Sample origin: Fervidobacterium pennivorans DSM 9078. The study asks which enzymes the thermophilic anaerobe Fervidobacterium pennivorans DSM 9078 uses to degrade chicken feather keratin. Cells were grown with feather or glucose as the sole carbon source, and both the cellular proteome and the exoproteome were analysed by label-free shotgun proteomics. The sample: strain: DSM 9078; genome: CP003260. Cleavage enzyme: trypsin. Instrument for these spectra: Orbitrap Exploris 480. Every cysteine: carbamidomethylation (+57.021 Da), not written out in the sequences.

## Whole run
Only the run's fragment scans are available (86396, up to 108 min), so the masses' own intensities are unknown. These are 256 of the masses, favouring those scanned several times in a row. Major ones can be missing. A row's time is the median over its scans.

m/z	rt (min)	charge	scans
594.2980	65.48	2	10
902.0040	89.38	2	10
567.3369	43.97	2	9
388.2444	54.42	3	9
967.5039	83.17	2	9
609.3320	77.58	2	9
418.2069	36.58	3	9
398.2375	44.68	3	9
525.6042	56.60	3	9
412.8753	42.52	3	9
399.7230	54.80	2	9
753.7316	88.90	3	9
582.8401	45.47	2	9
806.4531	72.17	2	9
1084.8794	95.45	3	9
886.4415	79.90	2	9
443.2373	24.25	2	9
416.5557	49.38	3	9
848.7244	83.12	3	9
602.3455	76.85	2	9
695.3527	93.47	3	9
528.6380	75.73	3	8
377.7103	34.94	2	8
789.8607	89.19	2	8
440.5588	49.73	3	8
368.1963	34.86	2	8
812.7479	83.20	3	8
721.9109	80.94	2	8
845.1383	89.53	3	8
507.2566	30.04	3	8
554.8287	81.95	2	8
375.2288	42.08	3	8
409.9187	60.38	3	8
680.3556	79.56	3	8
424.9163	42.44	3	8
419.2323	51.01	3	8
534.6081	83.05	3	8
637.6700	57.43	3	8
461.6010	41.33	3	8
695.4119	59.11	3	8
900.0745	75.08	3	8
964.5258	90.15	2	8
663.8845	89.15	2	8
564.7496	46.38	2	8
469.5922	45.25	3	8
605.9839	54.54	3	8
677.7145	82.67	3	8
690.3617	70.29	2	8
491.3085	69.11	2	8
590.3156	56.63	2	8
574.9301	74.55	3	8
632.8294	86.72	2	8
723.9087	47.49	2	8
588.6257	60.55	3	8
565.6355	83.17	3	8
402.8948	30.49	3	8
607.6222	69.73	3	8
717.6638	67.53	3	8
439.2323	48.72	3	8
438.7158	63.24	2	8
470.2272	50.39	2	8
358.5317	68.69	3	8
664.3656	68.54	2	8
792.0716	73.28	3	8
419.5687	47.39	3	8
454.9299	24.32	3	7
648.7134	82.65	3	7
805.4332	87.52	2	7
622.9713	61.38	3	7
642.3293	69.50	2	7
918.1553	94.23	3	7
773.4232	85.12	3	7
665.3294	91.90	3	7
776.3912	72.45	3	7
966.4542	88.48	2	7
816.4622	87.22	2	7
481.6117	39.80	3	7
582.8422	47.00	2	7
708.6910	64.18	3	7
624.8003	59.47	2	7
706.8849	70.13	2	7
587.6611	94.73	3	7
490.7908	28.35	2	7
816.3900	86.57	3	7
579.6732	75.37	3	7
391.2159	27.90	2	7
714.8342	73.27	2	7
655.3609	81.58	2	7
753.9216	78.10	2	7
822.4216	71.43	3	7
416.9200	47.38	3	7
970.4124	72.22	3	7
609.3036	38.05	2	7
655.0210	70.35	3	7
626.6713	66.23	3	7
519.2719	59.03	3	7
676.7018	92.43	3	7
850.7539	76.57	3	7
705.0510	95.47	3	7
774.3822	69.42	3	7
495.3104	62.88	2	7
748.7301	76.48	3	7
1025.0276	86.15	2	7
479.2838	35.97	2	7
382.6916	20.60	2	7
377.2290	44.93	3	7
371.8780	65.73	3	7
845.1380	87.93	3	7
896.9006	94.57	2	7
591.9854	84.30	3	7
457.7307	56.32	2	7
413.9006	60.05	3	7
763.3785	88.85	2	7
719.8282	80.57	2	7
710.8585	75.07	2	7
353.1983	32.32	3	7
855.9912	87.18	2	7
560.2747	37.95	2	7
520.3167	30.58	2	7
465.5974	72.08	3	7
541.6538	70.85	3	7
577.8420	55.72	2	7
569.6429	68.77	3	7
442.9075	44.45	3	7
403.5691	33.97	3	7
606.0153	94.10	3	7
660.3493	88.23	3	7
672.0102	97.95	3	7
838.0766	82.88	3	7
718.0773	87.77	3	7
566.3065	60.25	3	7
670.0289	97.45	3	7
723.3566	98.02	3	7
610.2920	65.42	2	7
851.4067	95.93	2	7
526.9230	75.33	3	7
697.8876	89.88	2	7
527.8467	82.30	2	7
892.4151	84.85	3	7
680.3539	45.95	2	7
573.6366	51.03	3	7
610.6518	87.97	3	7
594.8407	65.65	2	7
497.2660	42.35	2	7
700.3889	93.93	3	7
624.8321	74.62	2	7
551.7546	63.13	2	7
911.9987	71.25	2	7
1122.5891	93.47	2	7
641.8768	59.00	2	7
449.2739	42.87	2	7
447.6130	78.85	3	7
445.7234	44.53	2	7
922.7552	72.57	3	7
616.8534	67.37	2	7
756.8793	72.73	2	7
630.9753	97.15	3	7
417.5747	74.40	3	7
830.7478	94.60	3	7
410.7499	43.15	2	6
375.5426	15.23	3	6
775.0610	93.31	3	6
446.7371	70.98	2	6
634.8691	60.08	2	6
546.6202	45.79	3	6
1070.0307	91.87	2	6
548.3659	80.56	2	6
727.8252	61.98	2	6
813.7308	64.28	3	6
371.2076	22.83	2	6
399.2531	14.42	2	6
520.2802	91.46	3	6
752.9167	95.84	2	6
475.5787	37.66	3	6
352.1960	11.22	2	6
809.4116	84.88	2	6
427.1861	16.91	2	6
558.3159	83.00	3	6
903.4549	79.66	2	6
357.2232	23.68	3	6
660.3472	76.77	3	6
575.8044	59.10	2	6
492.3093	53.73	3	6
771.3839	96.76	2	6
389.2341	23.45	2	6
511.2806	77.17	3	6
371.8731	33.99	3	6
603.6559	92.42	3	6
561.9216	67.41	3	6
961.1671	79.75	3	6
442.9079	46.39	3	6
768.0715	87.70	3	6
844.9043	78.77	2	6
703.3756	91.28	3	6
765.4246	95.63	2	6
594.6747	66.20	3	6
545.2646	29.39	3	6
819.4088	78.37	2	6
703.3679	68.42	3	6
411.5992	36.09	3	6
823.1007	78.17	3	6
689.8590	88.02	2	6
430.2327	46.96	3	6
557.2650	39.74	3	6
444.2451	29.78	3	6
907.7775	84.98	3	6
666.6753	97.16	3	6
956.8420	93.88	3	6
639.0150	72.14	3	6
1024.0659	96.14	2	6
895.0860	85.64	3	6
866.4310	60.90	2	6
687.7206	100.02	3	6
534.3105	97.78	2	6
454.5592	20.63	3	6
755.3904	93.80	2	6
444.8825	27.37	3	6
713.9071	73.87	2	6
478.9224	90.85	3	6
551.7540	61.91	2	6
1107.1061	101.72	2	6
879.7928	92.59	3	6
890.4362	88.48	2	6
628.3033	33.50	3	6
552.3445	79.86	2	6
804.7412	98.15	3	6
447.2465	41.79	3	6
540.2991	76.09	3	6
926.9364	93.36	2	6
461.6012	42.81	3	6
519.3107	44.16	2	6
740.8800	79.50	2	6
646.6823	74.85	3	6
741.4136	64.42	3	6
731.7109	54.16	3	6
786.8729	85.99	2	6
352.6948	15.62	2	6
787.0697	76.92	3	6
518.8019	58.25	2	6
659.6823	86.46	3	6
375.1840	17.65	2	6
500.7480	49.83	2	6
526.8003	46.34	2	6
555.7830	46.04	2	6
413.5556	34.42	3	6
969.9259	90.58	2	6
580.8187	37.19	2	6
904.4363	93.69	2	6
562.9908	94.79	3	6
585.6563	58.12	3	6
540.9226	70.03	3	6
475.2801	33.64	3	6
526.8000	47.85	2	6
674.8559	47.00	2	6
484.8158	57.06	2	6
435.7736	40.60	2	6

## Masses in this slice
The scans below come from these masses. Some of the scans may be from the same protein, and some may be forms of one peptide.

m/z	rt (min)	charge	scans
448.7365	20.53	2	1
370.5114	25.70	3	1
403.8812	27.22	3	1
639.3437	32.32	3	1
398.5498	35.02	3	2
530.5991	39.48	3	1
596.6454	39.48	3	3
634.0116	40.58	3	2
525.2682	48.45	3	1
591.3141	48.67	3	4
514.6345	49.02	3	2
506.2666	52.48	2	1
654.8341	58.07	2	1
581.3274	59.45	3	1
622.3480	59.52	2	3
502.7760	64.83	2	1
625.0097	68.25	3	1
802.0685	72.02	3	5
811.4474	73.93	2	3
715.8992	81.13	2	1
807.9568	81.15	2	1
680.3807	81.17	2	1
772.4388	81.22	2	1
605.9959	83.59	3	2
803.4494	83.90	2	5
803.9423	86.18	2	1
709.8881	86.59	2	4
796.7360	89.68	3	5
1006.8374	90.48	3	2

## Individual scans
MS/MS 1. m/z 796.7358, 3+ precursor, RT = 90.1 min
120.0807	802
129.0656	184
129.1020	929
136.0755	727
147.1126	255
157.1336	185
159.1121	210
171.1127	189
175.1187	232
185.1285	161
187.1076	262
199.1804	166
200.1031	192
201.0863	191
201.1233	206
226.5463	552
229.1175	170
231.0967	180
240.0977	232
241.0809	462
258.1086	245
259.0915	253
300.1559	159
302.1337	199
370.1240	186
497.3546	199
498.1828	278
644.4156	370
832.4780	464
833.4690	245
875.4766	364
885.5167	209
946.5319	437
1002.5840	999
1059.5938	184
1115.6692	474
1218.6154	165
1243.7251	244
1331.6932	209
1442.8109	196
Shortlist:
1. EEEQMAEVAQQIGISVEELKK | high
Protein: Pyruvate, phosphate dikinase (Ferpe_0884, H9UBV4)
Assignments:
129.1020	y_1-H2O
147.1126	y_1
231.0967	a_2
241.0809	b_2-H2O
259.0915	b_2
300.1559	int. AEV
370.1240	b_3-H2O
498.1828	b_4-H2O
832.4780	y_7
1002.5840	y_9
1115.6692	y_10
1243.7251	y_11
1442.8109	y_13

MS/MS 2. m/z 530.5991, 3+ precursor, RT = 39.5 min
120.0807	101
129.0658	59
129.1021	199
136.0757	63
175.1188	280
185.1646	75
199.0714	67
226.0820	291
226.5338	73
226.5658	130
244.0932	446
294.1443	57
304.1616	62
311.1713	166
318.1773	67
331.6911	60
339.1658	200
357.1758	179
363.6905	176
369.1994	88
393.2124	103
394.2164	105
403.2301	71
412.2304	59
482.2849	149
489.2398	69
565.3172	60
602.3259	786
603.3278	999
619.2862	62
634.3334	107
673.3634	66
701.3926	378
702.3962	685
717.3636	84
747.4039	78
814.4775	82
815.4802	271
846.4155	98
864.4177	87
Shortlist:
1. EQLHELNPM[+15.9949]LGHR | low
Protein: Pyruvate, phosphate dikinase (Ferpe_0884, H9UBV4), if the peptide is right
Assignments:
175.1188	y_1
331.6911	y_6-CH4SO²⁺
363.6905	y_6²⁺
369.1994	y_3
482.2849	y_4
565.3172	y_5-CH4SO
619.2862	b_5-H2O
846.4155	b_7-H2O
864.4177	b_7

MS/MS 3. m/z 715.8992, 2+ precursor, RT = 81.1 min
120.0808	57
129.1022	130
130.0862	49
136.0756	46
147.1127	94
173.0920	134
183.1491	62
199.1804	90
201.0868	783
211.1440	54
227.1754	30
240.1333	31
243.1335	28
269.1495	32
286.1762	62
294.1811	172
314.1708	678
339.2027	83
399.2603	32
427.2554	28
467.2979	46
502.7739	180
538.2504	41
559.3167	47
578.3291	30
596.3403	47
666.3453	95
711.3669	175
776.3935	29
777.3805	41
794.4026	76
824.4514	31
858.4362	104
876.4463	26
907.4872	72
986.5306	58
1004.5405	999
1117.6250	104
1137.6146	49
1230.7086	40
Shortlist:
1. AELLPLQKEDFK | very high
Protein: Pyruvate, phosphate dikinase (Ferpe_0884, H9UBV4)
Assignments:
120.0808	F immonium
129.1022	y_1-H2O
130.0862	y_1-NH3
147.1127	y_1
173.0920	a_2
183.1491	int. LP-CO
199.1804	int. LL-CO
201.0868	b_2
211.1440	int. LP
227.1754	int. LL
243.1335	int. EL
286.1762	a_3
294.1811	y_2
314.1708	b_3
339.2027	int. PLQ
399.2603	a_4
427.2554	b_4
467.2979	int. PLQK
502.7739	y_8²⁺
538.2504	y_4
559.3167	y_9²⁺
596.3403	int. PLQKE
666.3453	y_5
711.3669	int. PLQKED
776.3935	y_6-H2O
777.3805	y_6-NH3
794.4026	y_6
907.4872	y_7
986.5306	y_8-H2O
1004.5405	y_8
1117.6250	y_9
1137.6146	b_10
1230.7086	y_10

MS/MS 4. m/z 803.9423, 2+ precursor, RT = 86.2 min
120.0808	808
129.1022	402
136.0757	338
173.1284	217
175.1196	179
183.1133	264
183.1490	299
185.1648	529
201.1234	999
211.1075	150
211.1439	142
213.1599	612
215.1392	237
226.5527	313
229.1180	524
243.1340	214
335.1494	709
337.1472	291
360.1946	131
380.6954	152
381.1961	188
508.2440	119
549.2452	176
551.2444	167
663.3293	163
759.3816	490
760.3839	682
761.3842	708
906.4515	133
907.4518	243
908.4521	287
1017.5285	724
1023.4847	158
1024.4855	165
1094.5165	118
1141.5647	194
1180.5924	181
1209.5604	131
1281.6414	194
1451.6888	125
Shortlist:
1. LVITYPEIAVMQ[+0.9840]TK | moderate
Protein: Pyruvate, phosphate dikinase (Ferpe_0884, H9UBV4), if the peptide is right
Assignments:
129.1022	y_1-H2O
136.0757	Y immonium
185.1648	a_2
213.1599	b_2
508.2440	y_4
1017.5285	y_9
1180.5924	y_10
1281.6414	y_11

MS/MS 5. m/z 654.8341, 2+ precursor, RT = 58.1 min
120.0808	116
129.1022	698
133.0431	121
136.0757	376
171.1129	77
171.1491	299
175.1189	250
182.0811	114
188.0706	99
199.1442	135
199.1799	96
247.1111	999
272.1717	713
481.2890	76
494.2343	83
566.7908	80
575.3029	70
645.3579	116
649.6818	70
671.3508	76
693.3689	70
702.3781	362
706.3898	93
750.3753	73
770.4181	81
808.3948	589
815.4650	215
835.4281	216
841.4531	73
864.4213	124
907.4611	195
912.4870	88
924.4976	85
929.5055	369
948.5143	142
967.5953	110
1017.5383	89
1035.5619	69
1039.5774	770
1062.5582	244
Shortlist:
1. VVEQLHELNPM | very high
Protein: Pyruvate, phosphate dikinase (Ferpe_0884, H9UBV4)
Assignments:
171.1491	a_2
199.1442	b_2
247.1111	y_2
494.2343	int. HELN
706.3898	b_6
835.4281	b_7
948.5143	b_8
1062.5582	b_9

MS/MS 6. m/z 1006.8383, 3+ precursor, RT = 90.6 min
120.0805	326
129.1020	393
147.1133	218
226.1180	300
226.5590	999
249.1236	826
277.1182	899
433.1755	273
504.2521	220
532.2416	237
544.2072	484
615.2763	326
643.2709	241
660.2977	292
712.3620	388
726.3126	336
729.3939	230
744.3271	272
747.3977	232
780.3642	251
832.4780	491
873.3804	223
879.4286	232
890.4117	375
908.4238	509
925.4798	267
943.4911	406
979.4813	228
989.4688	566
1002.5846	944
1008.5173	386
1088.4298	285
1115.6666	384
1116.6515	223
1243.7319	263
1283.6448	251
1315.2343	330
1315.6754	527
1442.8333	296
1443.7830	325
Compared with scan 1, the neutral mass is about 630.31 Da heavier. Recurring here: scan 1's y_1, y_7, y_9, y_10, y_11 and y_13.
Shortlist:
1. EFLPQEEEQM[+15.9949]AEVAQQIGISVEELKK | high
Protein: Pyruvate, phosphate dikinase (Ferpe_0884, H9UBV4)
Assignments:
120.0805	F immonium
129.1020	y_1-H2O
147.1133	y_1
249.1236	a_2
277.1182	b_2
832.4780	y_7
1002.5846	y_9
1115.6666	y_10
1243.7319	y_11
1442.8333	y_13

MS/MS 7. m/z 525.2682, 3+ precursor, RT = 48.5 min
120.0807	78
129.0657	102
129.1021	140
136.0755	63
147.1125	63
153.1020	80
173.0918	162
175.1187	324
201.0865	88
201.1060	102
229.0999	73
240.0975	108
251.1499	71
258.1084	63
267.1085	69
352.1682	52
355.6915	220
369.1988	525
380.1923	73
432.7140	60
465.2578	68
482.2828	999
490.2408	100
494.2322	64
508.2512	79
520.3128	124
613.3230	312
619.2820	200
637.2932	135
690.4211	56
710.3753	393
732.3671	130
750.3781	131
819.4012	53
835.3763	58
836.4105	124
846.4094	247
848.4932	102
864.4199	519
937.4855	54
Shortlist:
1. EQLHELNPMLGHR | very high
Protein: Pyruvate, phosphate dikinase (Ferpe_0884, H9UBV4)
Assignments:
175.1187	y_1
201.1060	int. PM-CO
229.0999	int. PM
240.0975	b_2-H2O
251.1499	int. LH
258.1084	b_2
267.1085	int. HE
352.1682	y_3-NH3
355.6915	y_6²⁺
369.1988	y_3
380.1923	int. LHE
432.7140	b_7²⁺
465.2578	y_4-NH3
482.2828	y_4
490.2408	b_4-H2O
494.2322	int. HELN
508.2512	b_4
613.3230	y_5
619.2820	b_5-H2O
637.2932	b_5
710.3753	y_6
732.3671	b_6-H2O
750.3781	b_6
846.4094	b_7-H2O
864.4199	b_7

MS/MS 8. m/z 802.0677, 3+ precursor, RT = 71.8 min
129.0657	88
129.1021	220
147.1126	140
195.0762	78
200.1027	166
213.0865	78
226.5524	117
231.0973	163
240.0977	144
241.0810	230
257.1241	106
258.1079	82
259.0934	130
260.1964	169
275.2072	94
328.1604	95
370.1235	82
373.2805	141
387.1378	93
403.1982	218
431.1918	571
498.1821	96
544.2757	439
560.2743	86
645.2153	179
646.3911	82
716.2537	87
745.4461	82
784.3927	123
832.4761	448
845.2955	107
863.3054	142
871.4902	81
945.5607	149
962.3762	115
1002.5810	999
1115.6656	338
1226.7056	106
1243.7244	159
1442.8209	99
Compared with scan 1, the neutral mass is about 16.00 Da heavier. The peaks in common include scan 1's b_2, y_1, y_7, y_9, y_10, y_11 and y_13.
Shortlist:
1. EEEQM[+15.9949]AEVAQQIGISVEELKK | very high
Protein: Pyruvate, phosphate dikinase (Ferpe_0884, H9UBV4)
Assignments:
129.1021	y_1-H2O
147.1126	y_1
200.1027	int. AQ
231.0973	a_2
240.0977	int. EQ-H2O
241.0810	b_2-H2O
257.1241	int. QQ
258.1079	int. EQ
259.0934	b_2
275.2072	y_2
328.1604	int. AQQ
370.1235	b_3-H2O
498.1821	b_4-H2O
645.2153	b_5-H2O
716.2537	b_6-H2O
745.4461	y_6
832.4761	y_7
845.2955	b_7-H2O
863.3054	b_7
871.4902	y_16²⁺
945.5607	y_8
962.3762	b_8
1002.5810	y_9
1115.6656	y_10
1226.7056	y_11-NH3
1243.7244	y_11
1442.8209	y_13

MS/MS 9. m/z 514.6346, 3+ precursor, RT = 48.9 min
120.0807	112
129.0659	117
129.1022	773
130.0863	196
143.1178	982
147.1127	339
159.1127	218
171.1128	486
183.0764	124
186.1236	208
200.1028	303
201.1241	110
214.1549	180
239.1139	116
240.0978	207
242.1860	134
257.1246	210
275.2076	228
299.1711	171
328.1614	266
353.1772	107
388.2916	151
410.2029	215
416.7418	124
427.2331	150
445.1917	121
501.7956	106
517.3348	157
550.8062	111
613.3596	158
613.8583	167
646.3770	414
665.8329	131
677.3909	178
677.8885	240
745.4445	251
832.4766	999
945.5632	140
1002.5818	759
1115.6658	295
Relative to scan 1, the neutral mass is about 846.30 Da lighter. The peaks in common include that scan's y_1, y_7, y_9 and y_10.
Shortlist:
1. VAQQIGISVEELKK | very high
Protein: Pyruvate, phosphate dikinase (Ferpe_0884, H9UBV4)
Assignments:
129.1022	y_1-H2O
130.0863	y_1-NH3
143.1178	a_2
147.1127	y_1
171.1128	b_2
200.1028	int. AQ
201.1241	int. IS
242.1860	int. LK
257.1246	int. QQ
275.2076	y_2
299.1711	b_3
328.1614	int. AQQ
388.2916	y_3
410.2029	b_4-NH3
416.7418	y_7²⁺
427.2331	b_4
445.1917	int. SVEE
501.7956	y_9²⁺
517.3348	y_4
613.3596	y_11-H2O²⁺
613.8583	y_11-NH3²⁺
646.3770	y_5
677.3909	y_12-H2O²⁺
677.8885	y_12-NH3²⁺
745.4445	y_6
832.4766	y_7
945.5632	y_8
1002.5818	y_9
1115.6658	y_10

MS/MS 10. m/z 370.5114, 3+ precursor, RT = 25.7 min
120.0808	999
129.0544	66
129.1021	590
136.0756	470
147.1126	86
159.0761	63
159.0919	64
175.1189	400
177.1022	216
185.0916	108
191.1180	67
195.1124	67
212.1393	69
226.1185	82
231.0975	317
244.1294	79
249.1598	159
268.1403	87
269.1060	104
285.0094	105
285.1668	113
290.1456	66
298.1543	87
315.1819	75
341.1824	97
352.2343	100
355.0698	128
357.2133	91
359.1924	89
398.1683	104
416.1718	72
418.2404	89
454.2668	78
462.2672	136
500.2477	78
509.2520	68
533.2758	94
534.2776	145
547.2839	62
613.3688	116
Shortlist:
1. HMFFEKDR | very high
Protein: Pyruvate, phosphate dikinase (Ferpe_0884, H9UBV4)
Assignments:
120.0808	F immonium
175.1189	y_1
269.1060	b_2
290.1456	y_2
398.1683	b_3-H2O
416.1718	b_3
418.2404	y_3
547.2839	y_4

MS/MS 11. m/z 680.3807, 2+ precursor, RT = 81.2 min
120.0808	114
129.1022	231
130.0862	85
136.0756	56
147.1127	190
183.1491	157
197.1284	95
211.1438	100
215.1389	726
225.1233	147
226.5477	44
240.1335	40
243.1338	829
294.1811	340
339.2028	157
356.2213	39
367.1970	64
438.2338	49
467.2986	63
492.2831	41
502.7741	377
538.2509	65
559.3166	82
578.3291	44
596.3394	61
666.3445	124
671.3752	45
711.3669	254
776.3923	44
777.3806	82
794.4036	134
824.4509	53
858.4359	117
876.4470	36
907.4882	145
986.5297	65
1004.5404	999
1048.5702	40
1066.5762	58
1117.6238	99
Against scan 3, the neutral mass is about 71.04 Da lighter. Shared peaks include scan 3's y_4, y_5, y_6, y_7, y_8, y_8²⁺, y_9 and y_9²⁺. Moved by the same mass: scan 3's b_3 to 243.1338 (b_2 here), b_4 to 356.2213 (b_3 here), b_10 to 1066.5762 (b_9 here).
Shortlist:
1. ELLPLQKEDFK | very high
Protein: Pyruvate, phosphate dikinase (Ferpe_0884, H9UBV4)
Assignments:
120.0808	F immonium
129.1022	y_1-H2O
130.0862	y_1-NH3
147.1127	y_1
183.1491	int. LP-CO
211.1438	int. LP
215.1389	a_2
225.1233	b_2-H2O
243.1338	b_2
294.1811	y_2
339.2028	int. PLQ
356.2213	b_3
467.2986	int. PLQK
502.7741	y_8²⁺
538.2509	y_4
559.3166	y_9²⁺
596.3394	int. PLQKE
666.3445	y_5
671.3752	p-H2O²⁺
711.3669	int. PLQKED
776.3923	y_6-H2O
777.3806	y_6-NH3
794.4036	y_6
907.4882	y_7
986.5297	y_8-H2O
1004.5404	y_8
1048.5702	b_9-H2O
1066.5762	b_9
1117.6238	y_9

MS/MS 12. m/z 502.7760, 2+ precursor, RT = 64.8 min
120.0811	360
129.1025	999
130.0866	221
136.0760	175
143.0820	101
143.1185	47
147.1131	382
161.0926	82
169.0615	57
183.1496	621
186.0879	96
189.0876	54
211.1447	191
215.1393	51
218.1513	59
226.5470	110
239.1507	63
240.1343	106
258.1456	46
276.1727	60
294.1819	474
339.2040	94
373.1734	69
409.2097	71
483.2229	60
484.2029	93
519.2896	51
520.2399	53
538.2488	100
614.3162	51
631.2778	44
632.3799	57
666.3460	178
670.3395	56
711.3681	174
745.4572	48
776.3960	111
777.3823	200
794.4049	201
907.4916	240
Against scan 11, the neutral mass is about 355.21 Da lighter. Recurring here: scan 11's y_1, y_2, y_4, y_5, y_6 and y_7. Shifted by that mass: that scan's b_9 to 711.3681 (b_6 here).
Shortlist:
1. PLQKEDFK | very high
Protein: Pyruvate, phosphate dikinase (Ferpe_0884, H9UBV4)
Assignments:
120.0811	F immonium
129.1025	y_1-H2O
130.0866	y_1-NH3
147.1131	y_1
183.1496	a_2
211.1447	b_2
240.1343	int. KE-H2O
258.1456	int. KE
276.1727	y_2-H2O
294.1819	y_2
339.2040	b_3
373.1734	int. KED
409.2097	y_3
520.2399	y_4-H2O
538.2488	y_4
666.3460	y_5
711.3681	b_6
776.3960	y_6-H2O
777.3823	y_6-NH3
794.4049	y_6
907.4916	y_7

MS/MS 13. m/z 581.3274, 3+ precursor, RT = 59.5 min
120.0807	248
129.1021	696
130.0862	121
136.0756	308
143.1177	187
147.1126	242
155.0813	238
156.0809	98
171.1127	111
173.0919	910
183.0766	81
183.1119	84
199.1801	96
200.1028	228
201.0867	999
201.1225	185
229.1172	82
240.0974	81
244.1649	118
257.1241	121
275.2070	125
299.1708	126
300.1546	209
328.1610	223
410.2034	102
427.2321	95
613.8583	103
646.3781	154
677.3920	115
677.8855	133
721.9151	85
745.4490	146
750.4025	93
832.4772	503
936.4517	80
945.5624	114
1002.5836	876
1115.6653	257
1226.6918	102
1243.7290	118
Compared with scan 9, this peptide measures about 200.08 Da heavier. The peaks in common include scan 9's y_1, y_2, y_5, y_6, y_7, y_8, y_9 and y_10.
Shortlist:
1. AEVAQQIGISVEELKK | very high
Protein: Pyruvate, phosphate dikinase (Ferpe_0884, H9UBV4)
Assignments:
129.1021	y_1-H2O
130.0862	y_1-NH3
143.1177	int. VA-CO
147.1126	y_1
171.1127	int. VA
173.0919	a_2
183.0766	b_2-H2O
183.1119	int. IS-H2O
200.1028	int. AQ
201.0867	b_2
201.1225	int. IS
229.1172	int. EV
257.1241	int. QQ
275.2070	y_2
299.1708	int. VAQ
300.1546	b_3
328.1610	int. AQQ
427.2321	int. VAQQ
613.8583	y_11-NH3²⁺
646.3781	y_5
677.3920	y_12-H2O²⁺
677.8855	y_12-NH3²⁺
721.9151	y_13²⁺
745.4490	y_6
832.4772	y_7
945.5624	y_8
1002.5836	y_9
1115.6653	y_10
1226.6918	y_11-NH3
1243.7290	y_11

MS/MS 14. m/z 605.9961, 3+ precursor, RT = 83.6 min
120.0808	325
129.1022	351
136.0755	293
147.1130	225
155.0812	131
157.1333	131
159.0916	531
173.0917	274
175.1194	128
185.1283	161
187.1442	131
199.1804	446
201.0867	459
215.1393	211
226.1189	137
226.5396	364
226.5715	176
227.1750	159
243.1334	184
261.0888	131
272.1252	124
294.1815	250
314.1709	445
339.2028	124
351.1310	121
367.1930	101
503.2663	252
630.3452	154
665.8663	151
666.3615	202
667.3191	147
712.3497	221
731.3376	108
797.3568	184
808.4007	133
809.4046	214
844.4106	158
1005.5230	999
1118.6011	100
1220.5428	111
Shortlist:
1. EAALAELLPLQ[+0.9840]KEDFK | moderate
Protein: Pyruvate, phosphate dikinase (Ferpe_0884, H9UBV4), if the peptide is right
Assignments:
120.0808	F immonium
129.1022	y_1-H2O
147.1130	y_1
173.0917	a_2
201.0867	b_2
272.1252	b_3
294.1815	y_2
314.1709	int. LAE
367.1930	b_4-H2O
503.2663	y_8²⁺
712.3497	int. PLQ[+0.9840]KED
1005.5230	y_8
1118.6011	y_9

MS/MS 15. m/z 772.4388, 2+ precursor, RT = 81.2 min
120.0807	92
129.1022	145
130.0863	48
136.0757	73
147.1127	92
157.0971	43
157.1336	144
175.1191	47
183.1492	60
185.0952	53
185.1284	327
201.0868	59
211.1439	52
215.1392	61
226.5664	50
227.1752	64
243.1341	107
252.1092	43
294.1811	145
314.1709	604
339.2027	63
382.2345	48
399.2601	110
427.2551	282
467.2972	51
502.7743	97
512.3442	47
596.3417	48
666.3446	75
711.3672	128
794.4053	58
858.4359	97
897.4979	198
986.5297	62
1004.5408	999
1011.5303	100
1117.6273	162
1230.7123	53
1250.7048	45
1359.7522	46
Against scan 3, this peptide measures about 113.08 Da heavier. The peaks in common include that scan's y_1, y_2, y_5, y_6, y_8, y_8²⁺, y_9 and y_10. Moved by the same mass: scan 3's b_2 to 314.1709 (b_3 here), b_3 to 427.2551 (b_4 here), b_10 to 1250.7048 (b_11 here).
Shortlist:
1. LAELLPLQKEDFK | very high
Protein: Pyruvate, phosphate dikinase (Ferpe_0884, H9UBV4)
Assignments:
120.0807	F immonium
129.1022	y_1-H2O
130.0863	y_1-NH3
147.1127	y_1
157.1336	a_2
183.1492	int. LP-CO
185.1284	b_2
201.0868	int. AE
211.1439	int. LP
215.1392	int. EL-CO
227.1752	int. LL
243.1341	int. EL
294.1811	y_2
314.1709	b_3
339.2027	int. PLQ
399.2601	a_4
427.2551	b_4
467.2972	int. PLQK
502.7743	y_8²⁺
596.3417	int. PLQKE
666.3446	y_5
711.3672	int. PLQKED
794.4053	y_6
986.5297	y_8-H2O
1004.5408	y_8
1117.6273	y_9
1230.7123	y_10
1250.7048	b_11
1359.7522	y_11

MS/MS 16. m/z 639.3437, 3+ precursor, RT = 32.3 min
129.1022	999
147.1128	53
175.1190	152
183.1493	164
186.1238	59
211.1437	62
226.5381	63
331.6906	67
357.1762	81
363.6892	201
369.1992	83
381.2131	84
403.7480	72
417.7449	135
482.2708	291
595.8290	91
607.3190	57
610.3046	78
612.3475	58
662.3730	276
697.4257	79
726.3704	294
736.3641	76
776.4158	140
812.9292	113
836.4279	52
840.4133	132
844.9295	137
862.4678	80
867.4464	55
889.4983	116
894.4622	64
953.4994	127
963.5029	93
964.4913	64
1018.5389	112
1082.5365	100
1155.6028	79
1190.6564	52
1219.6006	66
Shortlist:
1. KVVEQLHELNPM[+15.9949]LGHR | very high
Protein: Pyruvate, phosphate dikinase (Ferpe_0884, H9UBV4)
Assignments:
175.1190	y_1
211.1437	b_2-NH3
331.6906	y_6-CH4SO²⁺
357.1762	int. VEQ
363.6892	y_6²⁺
369.1992	y_3
417.7449	b_7²⁺
482.2708	b_8²⁺
595.8290	b_10²⁺
610.3046	y_10²⁺
662.3730	y_6-CH4SO
697.4257	b_6
726.3704	y_6
776.4158	y_7-CH4SO
812.9292	y_14-CH4SO²⁺
840.4133	y_7
844.9295	y_14²⁺
862.4678	y_15-CH4SO²⁺
889.4983	y_8-CH4SO
894.4622	y_15²⁺
953.4994	y_8
1018.5389	y_9-CH4SO
1082.5365	y_9
1155.6028	y_10-CH4SO
1190.6564	b_10
1219.6006	y_10

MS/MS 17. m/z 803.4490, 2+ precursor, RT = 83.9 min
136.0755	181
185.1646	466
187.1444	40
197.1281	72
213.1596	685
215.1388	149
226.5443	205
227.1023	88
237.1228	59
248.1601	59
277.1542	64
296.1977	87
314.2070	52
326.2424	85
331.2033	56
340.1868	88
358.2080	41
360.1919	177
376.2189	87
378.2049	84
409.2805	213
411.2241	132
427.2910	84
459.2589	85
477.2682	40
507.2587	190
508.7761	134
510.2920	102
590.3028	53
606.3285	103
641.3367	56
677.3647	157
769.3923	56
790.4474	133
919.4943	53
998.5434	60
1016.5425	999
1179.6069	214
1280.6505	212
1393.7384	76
Shortlist:
1. LVITYPEIAVMQTK | very high
Protein: Pyruvate, phosphate dikinase (Ferpe_0884, H9UBV4)
Assignments:
136.0755	Y immonium
185.1646	a_2
187.1444	int. IT-CO
197.1281	int. IT-H2O
213.1596	b_2
215.1388	int. IT
227.1023	int. PE
248.1601	y_2
296.1977	int. VIT-H2O
314.2070	int. VIT
326.2424	b_3
340.1868	int. PEI
358.2080	y_3-H2O
360.1919	int. ITY-H2O
376.2189	y_3
378.2049	int. ITY
409.2805	b_4-H2O
411.2241	int. PEIA
427.2910	b_4
477.2682	int. VITY
507.2587	y_4
508.7761	y_9²⁺
510.2920	int. PEIAV
590.3028	y_10²⁺
606.3285	y_5
641.3367	int. PEIAVM
677.3647	y_6
790.4474	y_7
919.4943	y_8
1016.5425	y_9
1179.6069	y_10
1280.6505	y_11
1393.7384	y_12

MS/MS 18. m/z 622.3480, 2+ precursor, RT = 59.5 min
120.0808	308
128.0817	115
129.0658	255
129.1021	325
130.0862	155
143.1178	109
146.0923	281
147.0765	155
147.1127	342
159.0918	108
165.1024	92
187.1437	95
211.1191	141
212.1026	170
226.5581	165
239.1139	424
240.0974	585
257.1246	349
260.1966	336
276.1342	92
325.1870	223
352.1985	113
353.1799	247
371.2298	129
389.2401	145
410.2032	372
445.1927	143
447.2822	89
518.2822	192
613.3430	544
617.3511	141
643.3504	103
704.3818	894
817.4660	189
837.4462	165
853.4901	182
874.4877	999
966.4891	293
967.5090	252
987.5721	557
Relative to scan 9, the neutral mass is about 298.20 Da lighter. Recurring here: scan 9's y_1. Moved by the same mass: that scan's y_9 to 704.3818 (y_6 here), y_10 to 817.4660 (y_7 here).
Shortlist:
1. QQIGISVEELK | very high
Protein: Pyruvate, phosphate dikinase (Ferpe_0884, H9UBV4)
Assignments:
129.1021	y_1-H2O
130.0862	y_1-NH3
147.1127	y_1
239.1139	b_2-H2O
240.0974	b_2-NH3
257.1246	b_2
260.1966	y_2
352.1985	b_3-H2O
353.1799	b_3-NH3
371.2298	y_3-H2O
389.2401	y_3
410.2032	b_4-NH3
445.1927	int. SVEE
518.2822	y_4
613.3430	p-H2O²⁺
617.3511	y_5
704.3818	y_6
817.4660	y_7
837.4462	b_8-H2O
874.4877	y_8
966.4891	b_9-H2O
987.5721	y_9

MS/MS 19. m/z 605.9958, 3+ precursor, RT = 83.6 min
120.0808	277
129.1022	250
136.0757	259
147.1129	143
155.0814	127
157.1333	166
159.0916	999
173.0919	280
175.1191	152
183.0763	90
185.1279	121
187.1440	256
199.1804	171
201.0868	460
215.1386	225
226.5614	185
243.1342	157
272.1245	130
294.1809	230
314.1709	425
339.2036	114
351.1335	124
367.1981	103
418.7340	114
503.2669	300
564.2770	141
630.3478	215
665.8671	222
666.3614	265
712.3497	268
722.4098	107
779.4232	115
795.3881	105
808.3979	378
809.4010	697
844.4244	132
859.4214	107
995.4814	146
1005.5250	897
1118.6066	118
Shortlist:
1. EAALAELLPLQ[+0.9840]KEDFK | high
Protein: Pyruvate, phosphate dikinase (Ferpe_0884, H9UBV4)
Assignments:
120.0808	F immonium
129.1022	y_1-H2O
147.1129	y_1
173.0919	a_2
183.0763	b_2-H2O
201.0868	b_2
272.1245	b_3
294.1809	y_2
314.1709	int. LAE
367.1981	b_4-H2O
503.2669	y_8²⁺
712.3497	int. PLQ[+0.9840]KED
795.3881	y_6
1005.5250	y_8
1118.6066	y_9

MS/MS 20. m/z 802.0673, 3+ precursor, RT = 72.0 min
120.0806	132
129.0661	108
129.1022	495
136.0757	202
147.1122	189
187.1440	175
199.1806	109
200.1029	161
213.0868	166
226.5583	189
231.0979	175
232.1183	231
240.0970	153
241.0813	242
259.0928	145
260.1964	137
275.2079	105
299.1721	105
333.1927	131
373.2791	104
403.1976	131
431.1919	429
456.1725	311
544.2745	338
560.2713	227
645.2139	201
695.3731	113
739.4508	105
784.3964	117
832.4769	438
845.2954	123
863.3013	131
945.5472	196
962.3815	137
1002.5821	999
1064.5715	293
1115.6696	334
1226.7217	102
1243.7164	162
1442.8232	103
The same precursor as scan 8 and at about the same time. The peaks in common include scan 8's y_1, y_2, y_7, y_8, y_9, y_10, y_11 and y_13.
Shortlist:
1. EEEQM[+15.9949]AEVAQQIGISVEELKK | very high
Protein: Pyruvate, phosphate dikinase (Ferpe_0884, H9UBV4)
Assignments:
129.1022	y_1-H2O
147.1122	y_1
200.1029	int. AQ
231.0979	a_2
241.0813	b_2-H2O
259.0928	b_2
275.2079	y_2
299.1721	int. VAQ
645.2139	b_5-H2O
832.4769	y_7
845.2954	b_7-H2O
863.3013	b_7
945.5472	y_8
962.3815	b_8
1002.5821	y_9
1115.6696	y_10
1243.7164	y_11
1442.8232	y_13

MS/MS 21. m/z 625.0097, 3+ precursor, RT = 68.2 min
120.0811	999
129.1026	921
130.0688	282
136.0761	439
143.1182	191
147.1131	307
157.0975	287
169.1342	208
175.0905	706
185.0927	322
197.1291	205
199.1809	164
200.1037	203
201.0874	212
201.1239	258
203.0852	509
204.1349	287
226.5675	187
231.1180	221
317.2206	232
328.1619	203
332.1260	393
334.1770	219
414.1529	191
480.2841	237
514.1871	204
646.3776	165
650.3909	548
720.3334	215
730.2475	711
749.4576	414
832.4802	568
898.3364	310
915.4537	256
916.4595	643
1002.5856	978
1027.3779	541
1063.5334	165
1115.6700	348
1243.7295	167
Relative to scan 13, the neutral mass is about 131.05 Da heavier. Recurring here: that scan's y_1, y_5, y_7, y_9, y_10 and y_11. Moved by the same mass: scan 13's b_2 to 332.1260 (b_3 here).
Shortlist:
1. MAEVAQQIGISVEELKK | very high
Protein: Pyruvate, phosphate dikinase (Ferpe_0884, H9UBV4)
Assignments:
129.1026	y_1-H2O
147.1131	y_1
175.0905	a_2
203.0852	b_2
328.1619	int. AQQ
332.1260	b_3
646.3776	y_5
832.4802	y_7
1002.5856	y_9
1115.6700	y_10
1243.7295	y_11

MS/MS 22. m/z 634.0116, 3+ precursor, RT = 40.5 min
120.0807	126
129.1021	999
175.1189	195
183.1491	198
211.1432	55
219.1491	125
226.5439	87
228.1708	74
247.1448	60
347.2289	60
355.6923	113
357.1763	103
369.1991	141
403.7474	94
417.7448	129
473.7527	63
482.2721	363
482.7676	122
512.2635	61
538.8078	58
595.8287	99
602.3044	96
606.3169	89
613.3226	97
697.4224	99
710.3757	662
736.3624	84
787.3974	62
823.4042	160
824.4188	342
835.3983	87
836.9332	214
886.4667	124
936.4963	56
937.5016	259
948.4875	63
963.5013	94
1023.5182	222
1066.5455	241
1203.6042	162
Compared with scan 16, the neutral mass is about 16.00 Da lighter. Shared peaks include scan 16's b_6, b_7²⁺, b_10²⁺, y_1 and y_3. Moved by the same mass, divided by the ion's charge: scan 16's y_6 to 710.3757, y_6²⁺ to 355.6923, y_7 to 824.4188, y_8 to 937.5016, y_9 to 1066.5455.
Shortlist:
1. KVVEQLHELNPMLGHR | very high
Protein: Pyruvate, phosphate dikinase (Ferpe_0884, H9UBV4)
Assignments:
175.1189	y_1
211.1432	b_2-NH3
228.1708	b_2
355.6923	y_6²⁺
357.1763	int. VEQ
369.1991	y_3
417.7448	b_7²⁺
473.7527	b_8-NH3²⁺
538.8078	b_9²⁺
595.8287	b_10²⁺
602.3044	y_10²⁺
613.3226	y_5
697.4224	b_6
710.3757	y_6
787.3974	y_13²⁺
824.4188	y_7
836.9332	y_14²⁺
886.4667	y_15²⁺
937.5016	y_8
1066.5455	y_9
1203.6042	y_10

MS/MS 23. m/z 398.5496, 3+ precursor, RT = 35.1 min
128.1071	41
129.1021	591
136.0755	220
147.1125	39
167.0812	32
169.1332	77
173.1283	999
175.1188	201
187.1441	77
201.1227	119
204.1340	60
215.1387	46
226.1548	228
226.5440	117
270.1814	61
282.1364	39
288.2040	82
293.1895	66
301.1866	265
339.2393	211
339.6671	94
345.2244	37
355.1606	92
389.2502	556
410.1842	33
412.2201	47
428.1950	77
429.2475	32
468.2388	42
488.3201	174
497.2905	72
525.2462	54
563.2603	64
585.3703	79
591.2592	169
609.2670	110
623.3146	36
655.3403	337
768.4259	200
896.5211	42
Shortlist:
1. EMKGYPVTIR | very high
Protein: Pyruvate, phosphate dikinase (Ferpe_0884, H9UBV4)
Assignments:
136.0755	Y immonium
175.1188	y_1
288.2040	y_2
293.1895	y_5²⁺
389.2502	y_3
428.1950	b_4-H2O
488.3201	y_4
585.3703	y_5
591.2592	b_5-H2O
609.2670	b_5
Apparently also in the isolation window: SLPKLPEQPGK, charge 3, m/z 398.57; its peaks: y_1 147.1125, b_2 201.1227, y_2 204.1340, y_3 301.1866, y_4 429.2475, y_6 655.3403, y_7 768.4259, y_8 896.5211

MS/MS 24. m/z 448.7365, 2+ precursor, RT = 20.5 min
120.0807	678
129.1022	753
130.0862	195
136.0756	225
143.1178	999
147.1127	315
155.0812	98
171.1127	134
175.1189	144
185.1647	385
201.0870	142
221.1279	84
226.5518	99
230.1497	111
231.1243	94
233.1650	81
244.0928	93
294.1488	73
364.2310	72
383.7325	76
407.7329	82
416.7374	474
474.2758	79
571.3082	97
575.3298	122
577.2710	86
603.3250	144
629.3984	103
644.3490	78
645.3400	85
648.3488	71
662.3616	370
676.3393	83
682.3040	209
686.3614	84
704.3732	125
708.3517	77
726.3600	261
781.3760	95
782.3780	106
Shortlist:
1. GLFREM[+15.9949]K | very high
Protein: Pyruvate, phosphate dikinase (Ferpe_0884, H9UBV4)
Assignments:
120.0807	F immonium
129.1022	y_1-H2O
130.0862	y_1-NH3
143.1178	a_2
147.1127	y_1
171.1127	b_2
230.1497	y_2-CH4SO
294.1488	y_2
416.7374	p-CH4SO²⁺
575.3298	a_5
603.3250	b_5
662.3616	y_5-CH4SO
686.3614	b_6-CH4SO
708.3517	y_5-H2O
726.3600	y_5

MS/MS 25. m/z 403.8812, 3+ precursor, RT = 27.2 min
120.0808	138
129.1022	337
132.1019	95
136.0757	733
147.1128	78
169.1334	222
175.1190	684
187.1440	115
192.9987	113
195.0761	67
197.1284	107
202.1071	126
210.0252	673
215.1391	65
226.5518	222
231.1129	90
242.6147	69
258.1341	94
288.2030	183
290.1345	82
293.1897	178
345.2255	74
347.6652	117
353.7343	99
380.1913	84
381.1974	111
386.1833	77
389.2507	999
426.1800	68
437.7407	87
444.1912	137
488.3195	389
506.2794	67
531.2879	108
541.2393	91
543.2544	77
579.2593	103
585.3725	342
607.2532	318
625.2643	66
Compared with scan 23, this peptide measures about 15.99 Da heavier. Recurring here: scan 23's y_1, y_2, y_3, y_4, y_5 and y_5²⁺. Shifted by that mass: that scan's b_5 to 625.2643.
Shortlist:
1. EM[+15.9949]KGYPVTIR | very high
Protein: Pyruvate, phosphate dikinase (Ferpe_0884, H9UBV4)
Assignments:
136.0757	Y immonium
169.1334	int. PV-CO
175.1190	y_1
187.1440	int. TI-CO
197.1284	int. PV
215.1391	int. TI
288.2030	y_2
293.1897	y_5²⁺
389.2507	y_3
444.1912	b_4-H2O
488.3195	y_4
585.3725	y_5
607.2532	b_5-H2O
625.2643	b_5

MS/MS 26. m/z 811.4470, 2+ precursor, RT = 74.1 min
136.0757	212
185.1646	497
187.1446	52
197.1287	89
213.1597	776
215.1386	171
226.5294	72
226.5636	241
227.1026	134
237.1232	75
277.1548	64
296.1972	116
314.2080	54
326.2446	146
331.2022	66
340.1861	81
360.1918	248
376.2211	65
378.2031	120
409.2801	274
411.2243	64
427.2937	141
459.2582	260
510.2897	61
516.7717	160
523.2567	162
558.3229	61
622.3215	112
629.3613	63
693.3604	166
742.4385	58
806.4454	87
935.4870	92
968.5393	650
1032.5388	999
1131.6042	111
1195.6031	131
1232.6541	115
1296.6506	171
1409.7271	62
Compared with scan 17, this peptide measures about 16.00 Da heavier. Recurring here: that scan's b_2, b_3, b_4 and y_3. Moved by the same mass: that scan's y_4 to 523.2567, y_5 to 622.3215, y_6 to 693.3604, y_7 to 806.4454, y_8 to 935.4870.
Shortlist:
1. LVITYPEIAVM[+15.9949]QTK | very high
Protein: Pyruvate, phosphate dikinase (Ferpe_0884, H9UBV4)
Assignments:
136.0757	Y immonium
185.1646	a_2
187.1446	int. IT-CO
197.1287	int. IT-H2O
213.1597	b_2
215.1386	int. IT
227.1026	int. PE
296.1972	int. VIT-H2O
314.2080	int. VIT
326.2446	b_3
340.1861	int. PEI
360.1918	int. ITY-H2O
376.2211	y_3
378.2031	int. ITY
409.2801	b_4-H2O
411.2243	int. PEIA
427.2937	b_4
459.2582	y_4-CH4SO
510.2897	int. PEIAV
516.7717	y_9²⁺
523.2567	y_4
558.3229	y_5-CH4SO
622.3215	y_5
629.3613	y_6-CH4SO
693.3604	y_6
806.4454	y_7
935.4870	y_8
968.5393	y_9-CH4SO
1032.5388	y_9
1131.6042	y_10-CH4SO
1195.6031	y_10
1232.6541	y_11-CH4SO
1296.6506	y_11
1409.7271	y_12

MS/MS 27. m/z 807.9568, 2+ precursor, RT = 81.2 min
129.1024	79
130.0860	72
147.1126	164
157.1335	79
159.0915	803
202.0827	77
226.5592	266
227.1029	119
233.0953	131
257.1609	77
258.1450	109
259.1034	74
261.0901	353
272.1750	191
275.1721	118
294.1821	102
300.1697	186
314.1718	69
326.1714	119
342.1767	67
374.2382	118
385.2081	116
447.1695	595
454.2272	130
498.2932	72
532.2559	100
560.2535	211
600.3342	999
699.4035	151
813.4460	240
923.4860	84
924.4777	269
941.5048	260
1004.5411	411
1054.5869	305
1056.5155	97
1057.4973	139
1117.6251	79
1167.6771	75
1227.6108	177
Relative to scan 15, this peptide measures about 71.04 Da heavier. Recurring here: scan 15's y_1, y_2, y_8 and y_9. Shifted by that mass: that scan's b_3 to 385.2081 (b_4 here), b_4 to 498.2932 (b_5 here).
Shortlist:
1. ALAELLPLQKEDFK | moderate
Protein: Pyruvate, phosphate dikinase (Ferpe_0884, H9UBV4), if the peptide is right
Assignments:
129.1024	y_1-H2O
130.0860	y_1-NH3
147.1126	y_1
157.1335	a_2
294.1821	y_2
385.2081	b_4
498.2932	b_5
1004.5411	y_8
1117.6251	y_9

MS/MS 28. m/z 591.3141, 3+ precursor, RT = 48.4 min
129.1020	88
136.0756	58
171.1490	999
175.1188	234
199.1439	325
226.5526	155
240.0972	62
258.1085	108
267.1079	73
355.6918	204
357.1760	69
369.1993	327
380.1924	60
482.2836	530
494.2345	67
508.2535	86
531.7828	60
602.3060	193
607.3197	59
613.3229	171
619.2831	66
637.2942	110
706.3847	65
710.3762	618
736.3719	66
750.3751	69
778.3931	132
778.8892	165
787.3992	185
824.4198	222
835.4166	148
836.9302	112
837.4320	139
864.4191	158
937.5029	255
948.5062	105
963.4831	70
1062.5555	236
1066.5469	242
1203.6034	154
Compared with scan 22, this peptide measures about 128.09 Da lighter. Recurring here: scan 22's y_6²⁺, y_7, y_8, y_9, y_10, y_10²⁺, y_13²⁺ and y_14²⁺. Moved by the same mass, divided by the ion's charge: that scan's b_10²⁺ to 531.7828 (b_9²⁺ here).
Shortlist:
1. VVEQLHELNPMLGHR | very high
Protein: Pyruvate, phosphate dikinase (Ferpe_0884, H9UBV4)
Assignments:
171.1490	a_2
175.1188	y_1
199.1439	b_2
240.0972	int. EQ-H2O
258.1085	int. EQ
267.1079	int. HE
355.6918	y_6²⁺
357.1760	int. VEQ
369.1993	y_3
380.1924	int. LHE
482.2836	y_4
494.2345	int. HELN
508.2535	int. EQLH
531.7828	b_9²⁺
602.3060	y_10²⁺
613.3229	y_5
706.3847	b_6
710.3762	y_6
778.3931	y_13-H2O²⁺
778.8892	y_13-NH3²⁺
787.3992	y_13²⁺
824.4198	y_7
836.9302	y_14²⁺
837.4320	y_14²⁺ 13C
937.5029	y_8
948.5062	b_8
1062.5555	b_9
1066.5469	y_9
1203.6034	y_10

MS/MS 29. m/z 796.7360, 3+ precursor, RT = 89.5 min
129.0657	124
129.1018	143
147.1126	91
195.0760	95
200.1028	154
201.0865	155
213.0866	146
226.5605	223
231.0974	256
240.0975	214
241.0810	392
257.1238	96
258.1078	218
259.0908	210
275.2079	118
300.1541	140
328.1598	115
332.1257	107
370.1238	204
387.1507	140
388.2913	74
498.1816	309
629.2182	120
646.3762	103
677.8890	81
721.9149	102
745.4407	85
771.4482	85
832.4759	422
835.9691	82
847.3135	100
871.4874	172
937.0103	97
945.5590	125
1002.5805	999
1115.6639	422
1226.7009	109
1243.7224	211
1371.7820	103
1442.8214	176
Same precursor as scan 1. Shared peaks include scan 1's b_2, y_1, y_7, y_9, y_10, y_11 and y_13.
Shortlist:
1. EEEQMAEVAQQIGISVEELKK | very high
Protein: Pyruvate, phosphate dikinase (Ferpe_0884, H9UBV4)
Assignments:
129.1018	y_1-H2O
147.1126	y_1
200.1028	int. AQ
201.0865	int. AE
231.0974	a_2
240.0975	int. EQ-H2O
241.0810	b_2-H2O
257.1238	int. QQ
258.1078	int. EQ
259.0908	b_2
275.2079	y_2
300.1541	int. AEV
328.1598	int. AQQ
332.1257	int. MAE
370.1238	b_3-H2O
387.1507	int. EEQ
388.2913	y_3
498.1816	b_4-H2O
629.2182	b_5-H2O
646.3762	y_5
721.9149	y_13²⁺
745.4407	y_6
771.4482	y_14²⁺
832.4759	y_7
835.9691	y_15²⁺
847.3135	b_7
871.4874	y_16²⁺
937.0103	y_17²⁺
945.5590	y_8
1002.5805	y_9
1115.6639	y_10
1226.7009	y_11-NH3
1243.7224	y_11
1371.7820	y_12
1442.8214	y_13

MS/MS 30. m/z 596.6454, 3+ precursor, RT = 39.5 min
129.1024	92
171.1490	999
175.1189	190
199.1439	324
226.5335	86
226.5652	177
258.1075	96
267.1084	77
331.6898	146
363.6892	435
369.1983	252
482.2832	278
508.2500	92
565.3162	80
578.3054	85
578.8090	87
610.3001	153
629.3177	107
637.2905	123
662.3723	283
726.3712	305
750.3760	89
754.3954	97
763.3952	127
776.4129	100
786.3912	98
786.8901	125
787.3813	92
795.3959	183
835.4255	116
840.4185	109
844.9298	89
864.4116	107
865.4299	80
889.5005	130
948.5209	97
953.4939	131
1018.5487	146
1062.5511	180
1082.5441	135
Compared with scan 28, this peptide measures about 15.99 Da heavier. Recurring here: that scan's b_2, b_8, b_9, y_1, y_3 and y_4. Moved by the same mass, divided by the ion's charge: scan 28's y_5 to 629.3177, y_6 to 726.3712, y_6²⁺ to 363.6892, y_7 to 840.4185, y_8 to 953.4939.
Shortlist:
1. VVEQLHELNPM[+15.9949]LGHR | very high
Protein: Pyruvate, phosphate dikinase (Ferpe_0884, H9UBV4)
Assignments:
171.1490	a_2
175.1189	y_1
199.1439	b_2
258.1075	int. EQ
267.1084	int. HE
331.6898	y_6-CH4SO²⁺
363.6892	y_6²⁺
369.1983	y_3
482.2832	y_4
508.2500	int. EQLH
565.3162	y_5-CH4SO
578.3054	y_10-CH4SO²⁺
578.8090	y_10-CH4SO²⁺ 13C
610.3001	y_10²⁺
629.3177	y_5
662.3723	y_6-CH4SO
726.3712	y_6
763.3952	y_13-CH4SO²⁺
776.4129	y_7-CH4SO
786.3912	y_13-H2O²⁺
786.8901	y_13-NH3²⁺
795.3959	y_13²⁺
835.4255	b_7
840.4185	y_7
844.9298	y_14²⁺
889.5005	y_8-CH4SO
948.5209	b_8
953.4939	y_8
1018.5487	y_9-CH4SO
1062.5511	b_9
1082.5441	y_9

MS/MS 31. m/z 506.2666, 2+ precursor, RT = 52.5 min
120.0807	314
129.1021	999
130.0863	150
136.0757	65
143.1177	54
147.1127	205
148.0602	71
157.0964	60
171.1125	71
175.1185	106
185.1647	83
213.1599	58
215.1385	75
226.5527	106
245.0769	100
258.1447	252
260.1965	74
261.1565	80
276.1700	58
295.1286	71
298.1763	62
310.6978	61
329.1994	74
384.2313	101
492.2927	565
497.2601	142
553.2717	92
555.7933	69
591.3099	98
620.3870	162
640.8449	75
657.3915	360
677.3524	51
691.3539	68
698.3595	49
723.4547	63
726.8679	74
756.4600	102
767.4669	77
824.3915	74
Shortlist:
1. EDFKGLFR | very high
Protein: Pyruvate, phosphate dikinase (Ferpe_0884, H9UBV4)
Assignments:
120.0807	F immonium
175.1185	y_1
245.0769	b_2
310.6978	y_5²⁺
384.2313	y_6²⁺
492.2927	y_4
497.2601	p-H2O²⁺
620.3870	y_5

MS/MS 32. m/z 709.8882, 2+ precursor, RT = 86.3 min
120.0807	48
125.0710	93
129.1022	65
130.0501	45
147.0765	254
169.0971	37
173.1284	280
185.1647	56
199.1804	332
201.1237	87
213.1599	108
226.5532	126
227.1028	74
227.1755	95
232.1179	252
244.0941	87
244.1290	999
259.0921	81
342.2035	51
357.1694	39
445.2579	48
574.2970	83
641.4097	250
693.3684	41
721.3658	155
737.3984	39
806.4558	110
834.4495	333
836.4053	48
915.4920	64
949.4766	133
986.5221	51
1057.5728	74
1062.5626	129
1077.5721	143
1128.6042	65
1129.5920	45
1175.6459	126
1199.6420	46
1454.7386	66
Shortlist:
1. LIDPPLHEFLPQ | very high
Protein: Pyruvate, phosphate dikinase (Ferpe_0884, H9UBV4)
Assignments:
120.0807	F immonium
130.0501	y_1-NH3
147.0765	y_1
199.1804	a_2
227.1028	y_2-NH3
227.1755	b_2
244.1290	y_2
342.2035	b_3
445.2579	int. PPLH
574.2970	int. PPLHE
721.3658	int. PPLHEF
737.3984	int. PLHEFL
915.4920	b_8
1062.5626	b_9
1077.5721	y_9
1175.6459	b_10

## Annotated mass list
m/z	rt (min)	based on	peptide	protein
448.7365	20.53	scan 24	GLFREM[+15.9949]K	Pyruvate, phosphate dikinase (H9UBV4)
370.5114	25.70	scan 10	HMFFEKDR	Pyruvate, phosphate dikinase (H9UBV4)
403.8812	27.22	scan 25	EM[+15.9949]KGYPVTIR	Pyruvate, phosphate dikinase (H9UBV4)
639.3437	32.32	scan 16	KVVEQLHELNPM[+15.9949]LGHR	Pyruvate, phosphate dikinase (H9UBV4)
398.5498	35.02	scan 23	EMKGYPVTIR	Pyruvate, phosphate dikinase (H9UBV4)
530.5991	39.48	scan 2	EQLHELNPM[+15.9949]LGHR (uncertain)	Pyruvate, phosphate dikinase (H9UBV4), if the peptide is right
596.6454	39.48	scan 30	VVEQLHELNPM[+15.9949]LGHR	Pyruvate, phosphate dikinase (H9UBV4)
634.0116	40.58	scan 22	KVVEQLHELNPMLGHR	Pyruvate, phosphate dikinase (H9UBV4)
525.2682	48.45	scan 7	EQLHELNPMLGHR	Pyruvate, phosphate dikinase (H9UBV4)
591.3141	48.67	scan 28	VVEQLHELNPMLGHR	Pyruvate, phosphate dikinase (H9UBV4)
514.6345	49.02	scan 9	VAQQIGISVEELKK	Pyruvate, phosphate dikinase (H9UBV4)
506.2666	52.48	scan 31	EDFKGLFR	Pyruvate, phosphate dikinase (H9UBV4)
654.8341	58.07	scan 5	VVEQLHELNPM	Pyruvate, phosphate dikinase (H9UBV4)
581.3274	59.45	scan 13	AEVAQQIGISVEELKK	Pyruvate, phosphate dikinase (H9UBV4)
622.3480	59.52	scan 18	QQIGISVEELK	Pyruvate, phosphate dikinase (H9UBV4)
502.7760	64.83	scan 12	PLQKEDFK	Pyruvate, phosphate dikinase (H9UBV4)
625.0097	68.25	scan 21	MAEVAQQIGISVEELKK	Pyruvate, phosphate dikinase (H9UBV4)
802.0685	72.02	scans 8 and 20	EEEQM[+15.9949]AEVAQQIGISVEELKK	Pyruvate, phosphate dikinase (H9UBV4)
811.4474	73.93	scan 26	LVITYPEIAVM[+15.9949]QTK	Pyruvate, phosphate dikinase (H9UBV4)
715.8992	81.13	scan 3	AELLPLQKEDFK	Pyruvate, phosphate dikinase (H9UBV4)
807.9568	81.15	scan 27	ALAELLPLQKEDFK (uncertain)	Pyruvate, phosphate dikinase (H9UBV4), if the peptide is right
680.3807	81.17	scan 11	ELLPLQKEDFK	Pyruvate, phosphate dikinase (H9UBV4)
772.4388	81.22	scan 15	LAELLPLQKEDFK	Pyruvate, phosphate dikinase (H9UBV4)
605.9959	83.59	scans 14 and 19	EAALAELLPLQ[+0.9840]KEDFK	Pyruvate, phosphate dikinase (H9UBV4)
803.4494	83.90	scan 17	LVITYPEIAVMQTK	Pyruvate, phosphate dikinase (H9UBV4)
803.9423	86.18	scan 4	LVITYPEIAVMQ[+0.9840]TK (uncertain)	Pyruvate, phosphate dikinase (H9UBV4), if the peptide is right
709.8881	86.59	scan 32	LIDPPLHEFLPQ	Pyruvate, phosphate dikinase (H9UBV4)
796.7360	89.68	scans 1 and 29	EEEQMAEVAQQIGISVEELKK	Pyruvate, phosphate dikinase (H9UBV4)
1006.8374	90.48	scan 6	EFLPQEEEQM[+15.9949]AEVAQQIGISVEELKK	Pyruvate, phosphate dikinase (H9UBV4)

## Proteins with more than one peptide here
- Scans 1, 3, 5, 6, 7, 8, 9, 10, 11, 12, 13, 15, 16, 17, 18, 19, 20, 21, 22, 23, 24, 25, 26, 28, 29, 30, 31 and 32: 21 peptides of Pyruvate, phosphate dikinase (Ferpe_0884, H9UBV4). These scans cover residues 570-577, 594-671 and 675-688 of its 881 residues. Scans 2, 4, 14 and 27 may belong here too.